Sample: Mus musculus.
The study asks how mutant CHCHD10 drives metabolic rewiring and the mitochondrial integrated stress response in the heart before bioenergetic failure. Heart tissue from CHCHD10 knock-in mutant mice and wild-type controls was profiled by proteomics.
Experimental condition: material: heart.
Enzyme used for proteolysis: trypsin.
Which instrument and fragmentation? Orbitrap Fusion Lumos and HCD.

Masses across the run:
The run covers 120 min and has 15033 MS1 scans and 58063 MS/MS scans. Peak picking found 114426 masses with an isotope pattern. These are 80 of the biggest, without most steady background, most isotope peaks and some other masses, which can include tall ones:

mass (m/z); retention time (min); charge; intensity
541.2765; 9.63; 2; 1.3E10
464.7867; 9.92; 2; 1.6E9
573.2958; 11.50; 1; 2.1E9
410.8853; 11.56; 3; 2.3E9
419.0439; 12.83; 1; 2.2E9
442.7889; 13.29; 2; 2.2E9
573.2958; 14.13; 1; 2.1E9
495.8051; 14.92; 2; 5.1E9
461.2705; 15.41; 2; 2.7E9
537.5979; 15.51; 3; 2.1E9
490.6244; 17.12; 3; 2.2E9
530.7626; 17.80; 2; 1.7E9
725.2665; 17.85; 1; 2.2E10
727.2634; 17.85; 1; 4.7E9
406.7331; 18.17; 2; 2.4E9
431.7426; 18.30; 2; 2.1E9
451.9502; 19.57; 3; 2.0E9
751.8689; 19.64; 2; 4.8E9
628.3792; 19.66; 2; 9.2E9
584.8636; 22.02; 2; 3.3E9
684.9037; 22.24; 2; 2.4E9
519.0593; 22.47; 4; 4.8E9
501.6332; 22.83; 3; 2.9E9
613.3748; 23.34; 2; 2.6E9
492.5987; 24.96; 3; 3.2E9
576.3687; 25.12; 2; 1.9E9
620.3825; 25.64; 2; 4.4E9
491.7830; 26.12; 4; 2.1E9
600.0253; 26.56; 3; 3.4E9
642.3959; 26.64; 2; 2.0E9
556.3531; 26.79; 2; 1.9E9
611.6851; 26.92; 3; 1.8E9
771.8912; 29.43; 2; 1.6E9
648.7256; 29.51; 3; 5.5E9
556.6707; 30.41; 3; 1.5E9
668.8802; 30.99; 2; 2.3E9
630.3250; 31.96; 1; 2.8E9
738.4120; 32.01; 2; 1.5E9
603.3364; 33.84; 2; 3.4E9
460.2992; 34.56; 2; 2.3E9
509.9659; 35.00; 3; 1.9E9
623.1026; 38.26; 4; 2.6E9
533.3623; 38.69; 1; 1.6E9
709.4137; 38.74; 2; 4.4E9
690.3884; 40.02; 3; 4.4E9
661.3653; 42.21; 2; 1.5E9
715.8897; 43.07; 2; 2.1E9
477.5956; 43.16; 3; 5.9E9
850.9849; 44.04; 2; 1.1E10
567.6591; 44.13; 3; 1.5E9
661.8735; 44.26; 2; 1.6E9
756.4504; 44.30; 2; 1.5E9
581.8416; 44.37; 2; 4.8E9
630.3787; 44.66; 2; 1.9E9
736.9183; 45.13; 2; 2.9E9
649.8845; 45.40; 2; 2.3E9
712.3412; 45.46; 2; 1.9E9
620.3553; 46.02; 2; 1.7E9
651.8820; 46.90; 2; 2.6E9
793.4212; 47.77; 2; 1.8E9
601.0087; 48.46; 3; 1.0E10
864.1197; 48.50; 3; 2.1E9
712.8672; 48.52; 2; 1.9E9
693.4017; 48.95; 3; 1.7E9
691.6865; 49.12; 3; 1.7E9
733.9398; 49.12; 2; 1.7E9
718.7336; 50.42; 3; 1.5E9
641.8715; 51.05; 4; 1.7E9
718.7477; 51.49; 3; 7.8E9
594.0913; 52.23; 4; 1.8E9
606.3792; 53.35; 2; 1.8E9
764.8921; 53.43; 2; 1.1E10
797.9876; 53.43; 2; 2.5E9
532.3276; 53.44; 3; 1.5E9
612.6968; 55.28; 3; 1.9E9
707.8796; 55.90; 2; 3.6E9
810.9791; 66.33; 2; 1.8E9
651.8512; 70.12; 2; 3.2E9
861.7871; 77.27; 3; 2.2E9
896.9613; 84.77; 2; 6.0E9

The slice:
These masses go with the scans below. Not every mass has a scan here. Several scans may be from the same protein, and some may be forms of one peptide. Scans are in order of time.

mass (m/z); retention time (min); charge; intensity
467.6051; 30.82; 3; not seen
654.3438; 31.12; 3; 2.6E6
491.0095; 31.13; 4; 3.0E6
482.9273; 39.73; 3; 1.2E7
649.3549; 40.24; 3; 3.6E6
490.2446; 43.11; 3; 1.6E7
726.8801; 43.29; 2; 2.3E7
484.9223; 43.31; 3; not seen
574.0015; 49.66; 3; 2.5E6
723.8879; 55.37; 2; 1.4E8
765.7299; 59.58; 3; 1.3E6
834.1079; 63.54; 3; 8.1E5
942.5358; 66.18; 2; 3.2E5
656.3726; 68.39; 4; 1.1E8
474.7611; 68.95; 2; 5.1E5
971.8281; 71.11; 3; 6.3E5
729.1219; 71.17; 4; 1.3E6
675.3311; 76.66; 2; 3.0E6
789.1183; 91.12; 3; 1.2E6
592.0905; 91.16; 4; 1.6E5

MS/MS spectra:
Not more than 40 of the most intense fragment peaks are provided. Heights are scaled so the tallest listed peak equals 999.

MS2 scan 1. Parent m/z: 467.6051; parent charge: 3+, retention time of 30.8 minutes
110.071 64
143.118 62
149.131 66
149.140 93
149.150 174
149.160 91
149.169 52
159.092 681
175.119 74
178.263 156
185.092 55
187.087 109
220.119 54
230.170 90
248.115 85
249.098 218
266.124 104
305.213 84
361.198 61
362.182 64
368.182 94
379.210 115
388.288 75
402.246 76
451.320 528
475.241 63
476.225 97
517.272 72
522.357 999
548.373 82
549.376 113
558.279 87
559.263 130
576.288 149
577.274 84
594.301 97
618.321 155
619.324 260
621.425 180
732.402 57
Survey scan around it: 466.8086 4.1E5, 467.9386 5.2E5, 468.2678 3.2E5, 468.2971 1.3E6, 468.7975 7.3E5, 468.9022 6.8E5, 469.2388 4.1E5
Interpretation: QHINTWVAK[TMTpro] (near certain, 99%)
From: Serpin B6 (Serpinb6, Q60854)
Peak labels: 110.071 = imm(H) | 159.092 = imm(W) | 248.115 = b2-H2O | 249.098 = b2-NH3 | 266.124 = b2 | 305.213 = cleaved tag | 361.198 = b3-H2O | 362.182 = b3-NH3 | 379.210 = b3 | 451.320 = y1 | 475.241 = b4-H2O | 476.225 = b4-NH3 | 522.357 = y2 | 576.288 = b5-H2O | 577.274 = b5-NH3 | 594.301 = b5 | 621.425 = y3

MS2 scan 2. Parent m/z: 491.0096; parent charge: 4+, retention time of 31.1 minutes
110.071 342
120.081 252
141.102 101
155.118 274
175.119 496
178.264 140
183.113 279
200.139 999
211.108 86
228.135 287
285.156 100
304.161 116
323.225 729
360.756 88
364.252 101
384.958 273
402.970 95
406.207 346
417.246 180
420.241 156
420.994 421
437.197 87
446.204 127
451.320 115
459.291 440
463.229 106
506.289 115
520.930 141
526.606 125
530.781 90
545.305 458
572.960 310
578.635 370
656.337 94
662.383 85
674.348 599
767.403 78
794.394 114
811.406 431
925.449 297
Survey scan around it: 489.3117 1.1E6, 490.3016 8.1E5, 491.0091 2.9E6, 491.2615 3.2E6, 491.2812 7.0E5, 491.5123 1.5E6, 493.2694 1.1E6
Interpretation: [TMTpro]-NLGVSNFNHEQLER (near certain, 99%)
From: 1,5-anhydro-D-fructose reductase (Akr1e2, Q9DCT1)
Peak labels: 110.071 = imm(H) | 120.081 = imm(F) | 175.119 = y1 | 304.161 = y2 | 406.207 = y6++ | 417.246 = y3 | 463.229 = y7++ | 545.305 = y4 | 656.337 = y5-H2O | 674.348 = y5 | 811.406 = y6 | 925.449 = y7

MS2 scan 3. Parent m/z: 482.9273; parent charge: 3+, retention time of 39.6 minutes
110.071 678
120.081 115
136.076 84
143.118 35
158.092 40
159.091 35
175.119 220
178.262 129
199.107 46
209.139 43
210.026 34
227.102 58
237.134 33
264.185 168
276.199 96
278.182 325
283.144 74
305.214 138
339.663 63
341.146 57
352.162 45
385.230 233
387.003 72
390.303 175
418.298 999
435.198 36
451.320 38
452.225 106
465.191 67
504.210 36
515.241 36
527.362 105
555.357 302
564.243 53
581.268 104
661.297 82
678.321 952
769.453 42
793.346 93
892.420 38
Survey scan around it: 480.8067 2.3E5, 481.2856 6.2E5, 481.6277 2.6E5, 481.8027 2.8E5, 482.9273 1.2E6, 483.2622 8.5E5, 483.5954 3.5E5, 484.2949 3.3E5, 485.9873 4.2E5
Interpretation: not identified

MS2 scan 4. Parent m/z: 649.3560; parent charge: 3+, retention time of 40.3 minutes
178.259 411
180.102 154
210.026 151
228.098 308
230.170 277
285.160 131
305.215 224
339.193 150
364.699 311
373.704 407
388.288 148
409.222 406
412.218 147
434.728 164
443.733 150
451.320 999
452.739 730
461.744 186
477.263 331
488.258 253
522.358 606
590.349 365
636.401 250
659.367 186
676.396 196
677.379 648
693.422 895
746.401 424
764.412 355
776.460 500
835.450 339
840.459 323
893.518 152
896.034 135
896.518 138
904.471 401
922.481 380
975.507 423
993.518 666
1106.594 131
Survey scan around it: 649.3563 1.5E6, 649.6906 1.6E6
Interpretation: [TMTpro]-GDLSSASAIM[Oxidation]GNAK[TMTpro] (near certain, 99%)
From: Beta-globin (Hbb-bs, A8DUK4)
Peak labels: 305.215 = cleaved tag | 412.218 = y5-NH3++ | 451.320 = y1 | 477.263 = b2 | 522.358 = y2 | 590.349 = b3 | 636.401 = y3 | 659.367 = b4-H2O | 676.396 = y4-NH3 | 677.379 = b4 | 693.422 = y4 | 746.401 = b5-H2O | 764.412 = b5 | 776.460 = y5-CH4SO | 835.450 = b6 | 840.459 = y5 | 904.471 = b7-H2O | 922.481 = b7 | 975.507 = b8-H2O | 993.518 = b8 | 1106.594 = b9

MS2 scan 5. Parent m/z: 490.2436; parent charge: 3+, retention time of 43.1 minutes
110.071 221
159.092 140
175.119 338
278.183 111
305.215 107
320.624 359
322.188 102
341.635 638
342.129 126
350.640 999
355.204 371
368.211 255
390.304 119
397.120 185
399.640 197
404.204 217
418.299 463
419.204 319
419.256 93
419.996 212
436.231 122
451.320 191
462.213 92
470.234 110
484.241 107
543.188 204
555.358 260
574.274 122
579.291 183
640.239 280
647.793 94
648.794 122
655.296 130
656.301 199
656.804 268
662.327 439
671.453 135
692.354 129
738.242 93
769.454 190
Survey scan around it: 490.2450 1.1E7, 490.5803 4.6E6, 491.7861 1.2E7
Interpretation: [TMTpro]-LHVDPENFR, carrying a calcium ion in place of two protons (+37.947 Da) at an undetermined site (very likely, 90%)
From: Beta-globin (Hbb-bs, A8DUK4) (or a close relative)
Peak labels: 110.071 = imm(H) | 175.119 = y1 | 278.183 = b2++ | 305.215 = cleaved tag | 322.188 = y2 | 341.635 = y5-H2O++ | 342.129 = y5-NH3++ | 350.640 = y5++ | 390.304 = a1 | 399.640 = y6-NH3++ | 418.299 = b1 | 419.204 = y3-NH3 | 436.231 = y3 | 484.241 = prec-H2O+++ | 555.358 = b2 | 574.274 = b7++ | 769.454 = b4

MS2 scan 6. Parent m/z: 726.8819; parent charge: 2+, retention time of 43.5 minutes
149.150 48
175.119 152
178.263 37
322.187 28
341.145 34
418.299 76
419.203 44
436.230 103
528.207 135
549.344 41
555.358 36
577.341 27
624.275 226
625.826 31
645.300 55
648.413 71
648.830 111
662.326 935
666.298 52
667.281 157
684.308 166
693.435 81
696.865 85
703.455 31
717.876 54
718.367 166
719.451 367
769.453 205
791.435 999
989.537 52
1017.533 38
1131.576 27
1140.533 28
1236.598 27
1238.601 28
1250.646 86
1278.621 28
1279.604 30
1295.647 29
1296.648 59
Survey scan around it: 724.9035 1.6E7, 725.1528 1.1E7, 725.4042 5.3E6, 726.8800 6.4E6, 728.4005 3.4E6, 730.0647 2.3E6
Against scan 5, the neutral mass is about 15.96 Da lighter. The peaks in common include scan 5's b1, b2, y1, y2 and y3.
Interpretation: [TMTpro]-LHVDPENFR and a sodium ion in place of a proton (+21.982 Da), position not fixed by the fragments (very likely, 90%)
From: Beta-globin (Hbb-bs, A8DUK4) (or a close relative)
Peak labels: 175.119 = y1 | 322.187 = y2 | 341.145 = internal PEN | 418.299 = b1 | 419.203 = y3-NH3 | 436.230 = y3 | 555.358 = b2 | 645.300 = y5-NH3 | 662.326 = y5 | 717.876 = prec-H2O++ | 718.367 = prec-NH3++ | 791.435 = b4 | 989.537 = a6 | 1017.533 = b6 | 1131.576 = b7

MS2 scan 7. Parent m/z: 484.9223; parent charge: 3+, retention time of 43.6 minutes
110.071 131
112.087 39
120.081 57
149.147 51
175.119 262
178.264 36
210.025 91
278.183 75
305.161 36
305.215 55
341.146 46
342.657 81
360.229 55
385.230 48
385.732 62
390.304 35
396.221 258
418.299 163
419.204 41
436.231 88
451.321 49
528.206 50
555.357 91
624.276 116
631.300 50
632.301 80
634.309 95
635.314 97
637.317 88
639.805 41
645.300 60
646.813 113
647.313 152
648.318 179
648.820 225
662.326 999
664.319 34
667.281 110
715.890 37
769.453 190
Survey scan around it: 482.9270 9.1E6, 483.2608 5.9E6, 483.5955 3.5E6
The same neutral mass as scan 6, at another charge and at about the same time. A modification may sit on another residue here, which would move the fragments between the two sites. Recurring here: scan 6's b1, b2, y1 and y3.
Interpretation: [TMTpro]-LHVDPENFR, carrying a sodium ion in place of a proton (+21.982 Da) at an undetermined site (very likely, 90%)
From: Beta-globin (Hbb-bs, A8DUK4) (or a close relative)
Peak labels: 110.071 = imm(H) | 112.087 = imm(R-NH3) | 120.081 = imm(F) | 175.119 = y1 | 278.183 = b2++ | 305.161 = y2-NH3 | 305.215 = cleaved tag | 342.657 = y5++ | 385.230 = b4++ | 390.304 = a1 | 418.299 = b1 | 419.204 = y3-NH3 | 436.231 = y3 | 555.357 = b2 | 667.281 = y5-NH3 | 769.453 = b4

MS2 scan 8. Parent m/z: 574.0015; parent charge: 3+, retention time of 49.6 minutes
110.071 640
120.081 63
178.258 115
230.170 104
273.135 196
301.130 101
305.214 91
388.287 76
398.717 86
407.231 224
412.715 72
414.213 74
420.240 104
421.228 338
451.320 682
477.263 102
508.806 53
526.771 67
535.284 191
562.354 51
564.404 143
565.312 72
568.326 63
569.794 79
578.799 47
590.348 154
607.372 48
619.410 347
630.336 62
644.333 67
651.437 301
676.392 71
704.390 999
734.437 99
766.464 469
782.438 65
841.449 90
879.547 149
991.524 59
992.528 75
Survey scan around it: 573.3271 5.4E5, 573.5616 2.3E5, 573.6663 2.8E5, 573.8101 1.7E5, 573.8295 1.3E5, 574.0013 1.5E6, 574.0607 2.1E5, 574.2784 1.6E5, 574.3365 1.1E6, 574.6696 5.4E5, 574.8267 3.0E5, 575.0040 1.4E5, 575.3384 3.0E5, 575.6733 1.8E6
Interpretation: [TMTpro]-DGLNHLDSLK[TMTpro] (near certain, 99%)
From: Beta-globin (Hbb-bs, A8DUK4)
Peak labels: 110.071 = imm(H) | 305.214 = cleaved tag | 412.715 = b5-NH3++ | 420.240 = b1 | 421.228 = b5++ | 451.320 = y1 | 477.263 = b2 | 508.806 = y6++ | 526.771 = b7-NH3++ | 535.284 = b7++ | 562.354 = a3 | 564.404 = y2 | 568.326 = prec-NH3+++ | 569.794 = b8-H2O++ | 578.799 = b8++ | 590.348 = b3 | 651.437 = y3 | 676.392 = a4 | 704.390 = b4 | 766.464 = y4 | 841.449 = b5 | 879.547 = y5

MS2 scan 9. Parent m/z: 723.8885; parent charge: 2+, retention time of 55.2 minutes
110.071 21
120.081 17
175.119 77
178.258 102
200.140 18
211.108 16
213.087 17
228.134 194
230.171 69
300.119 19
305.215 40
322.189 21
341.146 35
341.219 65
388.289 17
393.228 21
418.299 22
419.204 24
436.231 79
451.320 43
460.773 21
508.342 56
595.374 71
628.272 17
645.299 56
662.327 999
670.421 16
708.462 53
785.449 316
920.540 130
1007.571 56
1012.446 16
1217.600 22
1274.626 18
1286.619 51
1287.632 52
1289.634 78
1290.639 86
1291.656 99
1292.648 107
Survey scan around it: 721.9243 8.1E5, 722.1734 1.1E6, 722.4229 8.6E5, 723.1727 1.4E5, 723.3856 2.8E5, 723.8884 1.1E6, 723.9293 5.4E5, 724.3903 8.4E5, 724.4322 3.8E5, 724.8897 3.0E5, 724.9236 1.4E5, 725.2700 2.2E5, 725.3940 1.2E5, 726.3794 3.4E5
Compared with scan 7, the neutral mass is about 5.98 Da lighter. The peaks in common include scan 7's b1, y1 and y3.
Interpretation: [TMTpro]-LH[Oxidation]VDPENFR (likely, 75%)
From: Beta-globin (Hbb-bs, A8DUK4) (or a close relative), if the peptide is right
Peak labels: 110.071 = imm(H) | 120.081 = imm(F) | 175.119 = y1 | 213.087 = internal DP | 305.215 = cleaved tag | 322.189 = y2 | 341.146 = internal PEN | 393.228 = b4++ | 418.299 = b1 | 419.204 = y3-NH3 | 436.231 = y3 | 645.299 = y5-NH3 | 662.327 = y5 | 670.421 = b3 | 785.449 = b4 | 1012.446 = y8-NH3

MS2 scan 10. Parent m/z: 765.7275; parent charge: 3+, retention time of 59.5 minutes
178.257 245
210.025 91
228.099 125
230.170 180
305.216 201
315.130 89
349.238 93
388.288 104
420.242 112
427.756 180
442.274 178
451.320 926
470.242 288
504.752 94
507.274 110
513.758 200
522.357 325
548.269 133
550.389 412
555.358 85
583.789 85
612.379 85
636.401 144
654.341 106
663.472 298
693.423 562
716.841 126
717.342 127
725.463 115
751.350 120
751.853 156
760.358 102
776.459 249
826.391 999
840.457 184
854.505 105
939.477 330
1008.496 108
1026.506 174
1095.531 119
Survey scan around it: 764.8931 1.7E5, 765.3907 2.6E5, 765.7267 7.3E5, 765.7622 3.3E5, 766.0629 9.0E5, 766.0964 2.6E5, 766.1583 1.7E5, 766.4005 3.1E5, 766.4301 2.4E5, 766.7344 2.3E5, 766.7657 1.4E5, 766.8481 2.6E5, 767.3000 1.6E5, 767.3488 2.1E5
Relative to scan 4, the neutral mass is about 349.11 Da heavier. Recurring here: scan 4's y1, y2, y3, y4 and y5. Moved by the same mass: scan 4's b2 to 826.391 (b5 here), b3 to 939.477 (b6 here), b4 to 1026.506 (b7 here).
Interpretation: [TMTpro]-DSFGDLSSASAIM[Oxidation]GNAK[TMTpro] (very likely, 90%)
From: Beta-globin (Hbb-bs, A8DUK4)
Peak labels: 305.216 = cleaved tag | 420.242 = b1 | 451.320 = y1 | 507.274 = b2 | 522.357 = y2 | 636.401 = y3 | 654.341 = b3 | 693.423 = y4 | 776.459 = y5-CH4SO | 826.391 = b5 | 840.457 = y5 | 939.477 = b6 | 1008.496 = b7-H2O | 1026.506 = b7 | 1095.531 = b8-H2O

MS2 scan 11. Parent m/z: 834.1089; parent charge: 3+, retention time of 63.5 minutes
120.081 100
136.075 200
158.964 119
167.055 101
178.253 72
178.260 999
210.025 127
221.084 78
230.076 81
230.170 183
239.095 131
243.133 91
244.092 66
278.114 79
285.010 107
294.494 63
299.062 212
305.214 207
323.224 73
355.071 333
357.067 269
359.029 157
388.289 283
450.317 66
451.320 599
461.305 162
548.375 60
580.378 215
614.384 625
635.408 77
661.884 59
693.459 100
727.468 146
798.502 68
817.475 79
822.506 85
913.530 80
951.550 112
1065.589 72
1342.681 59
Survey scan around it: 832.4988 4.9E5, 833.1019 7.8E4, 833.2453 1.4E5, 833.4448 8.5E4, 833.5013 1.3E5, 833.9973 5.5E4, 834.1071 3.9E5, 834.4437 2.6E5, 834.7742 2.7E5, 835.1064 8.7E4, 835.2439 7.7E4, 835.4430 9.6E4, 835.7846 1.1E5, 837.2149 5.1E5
Interpretation: FK[TMTpro]LEENYNMNDALYK[TMTpro] (near certain, 99%)
From: Serpin B6 (Serpinb6, Q60854)
Peak labels: 120.081 = imm(F) | 136.075 = imm(Y) | 305.214 = cleaved tag | 451.320 = y1 | 580.378 = b2 | 614.384 = y2 | 693.459 = b3 | 727.468 = y3 | 798.502 = y4 | 822.506 = b4 | 913.530 = y5 | 951.550 = b5 | 1065.589 = b6

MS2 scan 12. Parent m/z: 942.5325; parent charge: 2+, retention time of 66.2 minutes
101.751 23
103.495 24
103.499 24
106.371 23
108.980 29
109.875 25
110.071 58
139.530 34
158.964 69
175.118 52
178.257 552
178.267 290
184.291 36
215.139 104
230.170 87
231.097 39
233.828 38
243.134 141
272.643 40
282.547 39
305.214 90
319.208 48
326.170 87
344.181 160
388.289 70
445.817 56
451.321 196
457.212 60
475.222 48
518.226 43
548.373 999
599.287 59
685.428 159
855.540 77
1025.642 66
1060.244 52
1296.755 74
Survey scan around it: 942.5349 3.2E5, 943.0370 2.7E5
Interpretation: IETMLGDVAVAVHPK[TMTpro] (near certain, 99%)
From: Valine--tRNA ligase (Vars1, Q9Z1Q9)
Peak labels: 110.071 = imm(H) | 215.139 = a2 | 231.097 = internal ET | 243.134 = b2 | 305.214 = cleaved tag | 326.170 = b3-H2O | 344.181 = b3 | 451.321 = y1 | 457.212 = b4-H2O | 475.222 = b4 | 548.373 = y2 | 685.428 = y3 | 855.540 = y5 | 1025.642 = y7 | 1296.755 = y10

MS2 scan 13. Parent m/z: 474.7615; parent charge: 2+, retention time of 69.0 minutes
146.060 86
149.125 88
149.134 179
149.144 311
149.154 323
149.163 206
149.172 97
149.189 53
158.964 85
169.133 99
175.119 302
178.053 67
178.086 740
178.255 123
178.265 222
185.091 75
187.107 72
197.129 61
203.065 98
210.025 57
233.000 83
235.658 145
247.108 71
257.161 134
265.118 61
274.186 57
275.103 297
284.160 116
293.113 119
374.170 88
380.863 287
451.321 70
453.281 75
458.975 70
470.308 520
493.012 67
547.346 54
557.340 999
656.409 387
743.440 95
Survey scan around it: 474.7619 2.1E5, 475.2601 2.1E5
Interpretation: not identified

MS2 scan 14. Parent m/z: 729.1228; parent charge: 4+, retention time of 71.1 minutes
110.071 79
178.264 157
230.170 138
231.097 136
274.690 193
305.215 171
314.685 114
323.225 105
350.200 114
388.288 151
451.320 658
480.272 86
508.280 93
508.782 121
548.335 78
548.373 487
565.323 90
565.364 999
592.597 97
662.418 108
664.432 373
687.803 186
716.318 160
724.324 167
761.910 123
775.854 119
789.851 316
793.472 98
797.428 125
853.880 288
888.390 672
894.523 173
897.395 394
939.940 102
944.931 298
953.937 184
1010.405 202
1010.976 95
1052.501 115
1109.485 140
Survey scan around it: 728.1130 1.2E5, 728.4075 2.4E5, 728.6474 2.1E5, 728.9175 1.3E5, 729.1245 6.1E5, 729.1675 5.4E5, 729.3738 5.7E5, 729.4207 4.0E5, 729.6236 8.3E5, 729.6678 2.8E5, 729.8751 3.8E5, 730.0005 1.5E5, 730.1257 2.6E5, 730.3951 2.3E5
Interpretation: [TMTpro]-C[Carbamidomethyl]SGN[Deamidated]GGGDVHQGFQSLLTEVNK[TMTpro] (very likely, 95%)
From: Serpin B6 (Serpinb6, Q60854)
Peak labels: 110.071 = imm(H) | 231.097 = internal TE | 305.215 = cleaved tag | 451.320 = y1 | 548.335 = y2-NH3 | 565.364 = y2 | 664.432 = y3 | 687.803 = b11++ | 716.318 = b12++ | 724.324 = b4 | 789.851 = b13++ | 793.472 = y4 | 853.880 = b14++ | 888.390 = b15-H2O++ | 894.523 = y5 | 897.395 = b15++ | 944.931 = b16-H2O++ | 953.937 = b16++ | 1109.485 = b9

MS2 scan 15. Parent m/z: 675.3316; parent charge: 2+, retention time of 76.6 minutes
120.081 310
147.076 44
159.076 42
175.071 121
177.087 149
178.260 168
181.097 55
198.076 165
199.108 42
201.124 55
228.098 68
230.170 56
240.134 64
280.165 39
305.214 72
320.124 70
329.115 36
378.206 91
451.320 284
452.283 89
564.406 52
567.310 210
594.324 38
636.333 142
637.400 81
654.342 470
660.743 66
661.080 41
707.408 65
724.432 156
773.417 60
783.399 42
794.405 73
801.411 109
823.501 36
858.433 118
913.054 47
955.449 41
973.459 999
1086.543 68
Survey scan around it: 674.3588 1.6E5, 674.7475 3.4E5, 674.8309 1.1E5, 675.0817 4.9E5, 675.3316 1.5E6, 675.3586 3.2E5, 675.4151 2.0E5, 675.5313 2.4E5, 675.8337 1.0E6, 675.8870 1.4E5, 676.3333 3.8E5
Interpretation: [TMTpro]-FDSFGDLSSA (near certain, 99%)
From: Beta-globin (Hbb-bs, A8DUK4) (or a close relative)
Peak labels: 120.081 = imm(F) | 147.076 = internal SS-CO | 159.076 = y2-H2O | 175.071 = internal SS | 177.087 = y2 | 201.124 = internal LS | 305.214 = cleaved tag | 320.124 = internal FGD | 452.283 = b1 | 567.310 = b2 | 636.333 = b3-H2O | 654.342 = b3 | 773.417 = a4 | 783.399 = b4-H2O | 801.411 = b4 | 858.433 = b5 | 955.449 = b6-H2O | 973.459 = b6 | 1086.543 = b7

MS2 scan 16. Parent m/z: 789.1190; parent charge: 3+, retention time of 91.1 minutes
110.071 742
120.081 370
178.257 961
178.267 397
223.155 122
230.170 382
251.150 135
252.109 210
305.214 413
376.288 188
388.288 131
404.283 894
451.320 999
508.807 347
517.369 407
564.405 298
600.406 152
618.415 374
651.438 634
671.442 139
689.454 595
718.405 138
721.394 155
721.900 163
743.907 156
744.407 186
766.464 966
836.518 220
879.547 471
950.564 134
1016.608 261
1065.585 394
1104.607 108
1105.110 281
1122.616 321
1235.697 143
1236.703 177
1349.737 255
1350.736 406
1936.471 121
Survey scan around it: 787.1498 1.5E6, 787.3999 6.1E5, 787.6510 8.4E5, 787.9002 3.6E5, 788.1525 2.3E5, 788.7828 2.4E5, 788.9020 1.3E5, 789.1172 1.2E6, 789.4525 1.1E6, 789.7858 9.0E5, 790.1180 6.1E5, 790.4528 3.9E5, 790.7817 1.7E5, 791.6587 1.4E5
Against scan 8, this peptide measures about 645.35 Da heavier. Shared peaks include that scan's y1, y2, y3, y4, y5 and y6++. Shifted by that mass, divided by the ion's charge: that scan's b1 to 1065.585 (b7 here), b2 to 1122.616 (b8 here), b3 to 1235.697 (b9 here), b4 to 1349.737 (b10 here), b5++ to 743.907 (b11++ here).
Interpretation: [TMTpro]-VITAFNDGLNHLDSLK[TMTpro] (near certain, 99%)
From: Beta-globin (Hbb-bs, A8DUK4)
Peak labels: 110.071 = imm(H) | 120.081 = imm(F) | 223.155 = internal HL-CO | 251.150 = internal HL | 252.109 = internal NH | 305.214 = cleaved tag | 376.288 = a1 | 404.283 = b1 | 451.320 = y1 | 508.807 = y6++ | 517.369 = b2 | 564.405 = y2 | 600.406 = b3-H2O | 618.415 = b3 | 651.438 = y3 | 671.442 = b4-H2O | 689.454 = b4 | 743.907 = b11++ | 744.407 = b11++ isotope | 766.464 = y4 | 836.518 = b5 | 879.547 = y5 | 950.564 = b6 | 1016.608 = y6 | 1065.585 = b7 | 1104.607 = b8-H2O | 1122.616 = b8 | 1235.697 = b9 | 1236.703 = b9 isotope | 1349.737 = b10 | 1350.736 = b10 isotope

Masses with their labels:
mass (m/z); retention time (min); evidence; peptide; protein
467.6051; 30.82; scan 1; QHINTWVAK[TMTpro]; Serpinb6
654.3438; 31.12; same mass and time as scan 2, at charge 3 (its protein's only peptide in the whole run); [TMTpro]-NLGVSNFNHEQLER; Akr1e2 (rests on one peptide)
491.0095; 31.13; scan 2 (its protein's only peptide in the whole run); [TMTpro]-NLGVSNFNHEQLER; Akr1e2 (rests on one peptide)
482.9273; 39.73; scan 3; unknown; -
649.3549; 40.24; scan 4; [TMTpro]-GDLSSASAIM[Oxidation]GNAK[TMTpro]; Hbb-bs
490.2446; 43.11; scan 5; [TMTpro]-LHVDPENFR and a calcium ion in place of two protons (+37.947 Da), position not fixed by the fragments; Hbb-bs (or a close relative)
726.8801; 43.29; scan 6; [TMTpro]-LHVDPENFR + a sodium ion in place of a proton (+21.982 Da) (site open); Hbb-bs (or a close relative)
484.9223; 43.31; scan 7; [TMTpro]-LHVDPENFR with a sodium ion in place of a proton (+21.982 Da) (unlocalised); Hbb-bs (or a close relative)
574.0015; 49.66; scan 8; [TMTpro]-DGLNHLDSLK[TMTpro]; Hbb-bs
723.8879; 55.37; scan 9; [TMTpro]-LH[Oxidation]VDPENFR (uncertain); Hbb-bs (or a close relative), if the peptide is right
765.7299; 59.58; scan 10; [TMTpro]-DSFGDLSSASAIM[Oxidation]GNAK[TMTpro]; Hbb-bs
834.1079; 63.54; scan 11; FK[TMTpro]LEENYNMNDALYK[TMTpro]; Serpinb6
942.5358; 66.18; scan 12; IETMLGDVAVAVHPK[TMTpro]; Vars1
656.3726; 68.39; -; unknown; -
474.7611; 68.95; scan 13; unknown; -
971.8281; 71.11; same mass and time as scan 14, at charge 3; [TMTpro]-C[Carbamidomethyl]SGN[Deamidated]GGGDVHQGFQSLLTEVNK[TMTpro]; Serpinb6
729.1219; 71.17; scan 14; [TMTpro]-C[Carbamidomethyl]SGN[Deamidated]GGGDVHQGFQSLLTEVNK[TMTpro]; Serpinb6
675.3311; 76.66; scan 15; [TMTpro]-FDSFGDLSSA; Hbb-bs (or a close relative)
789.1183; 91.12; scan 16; [TMTpro]-VITAFNDGLNHLDSLK[TMTpro]; Hbb-bs
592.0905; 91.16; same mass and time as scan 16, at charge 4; [TMTpro]-VITAFNDGLNHLDSLK[TMTpro]; Hbb-bs

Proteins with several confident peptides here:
- Scans 1, 11 and 14: 3 peptides of Serpin B6 (Serpinb6, Q60854). These scans cover residues 62-83, 134-142 and 276-290 of its 378 residues.
- Scans 4, 5, 6, 7, 8, 10, 15 and 16: 6 peptides of Beta-globin (Hbb-bs, A8DUK4). These scans cover residues 43-60, 68-83 and 97-105 of its 147 residues. 2 of the peptides could also come from a close relative. Scan 9 may belong here too.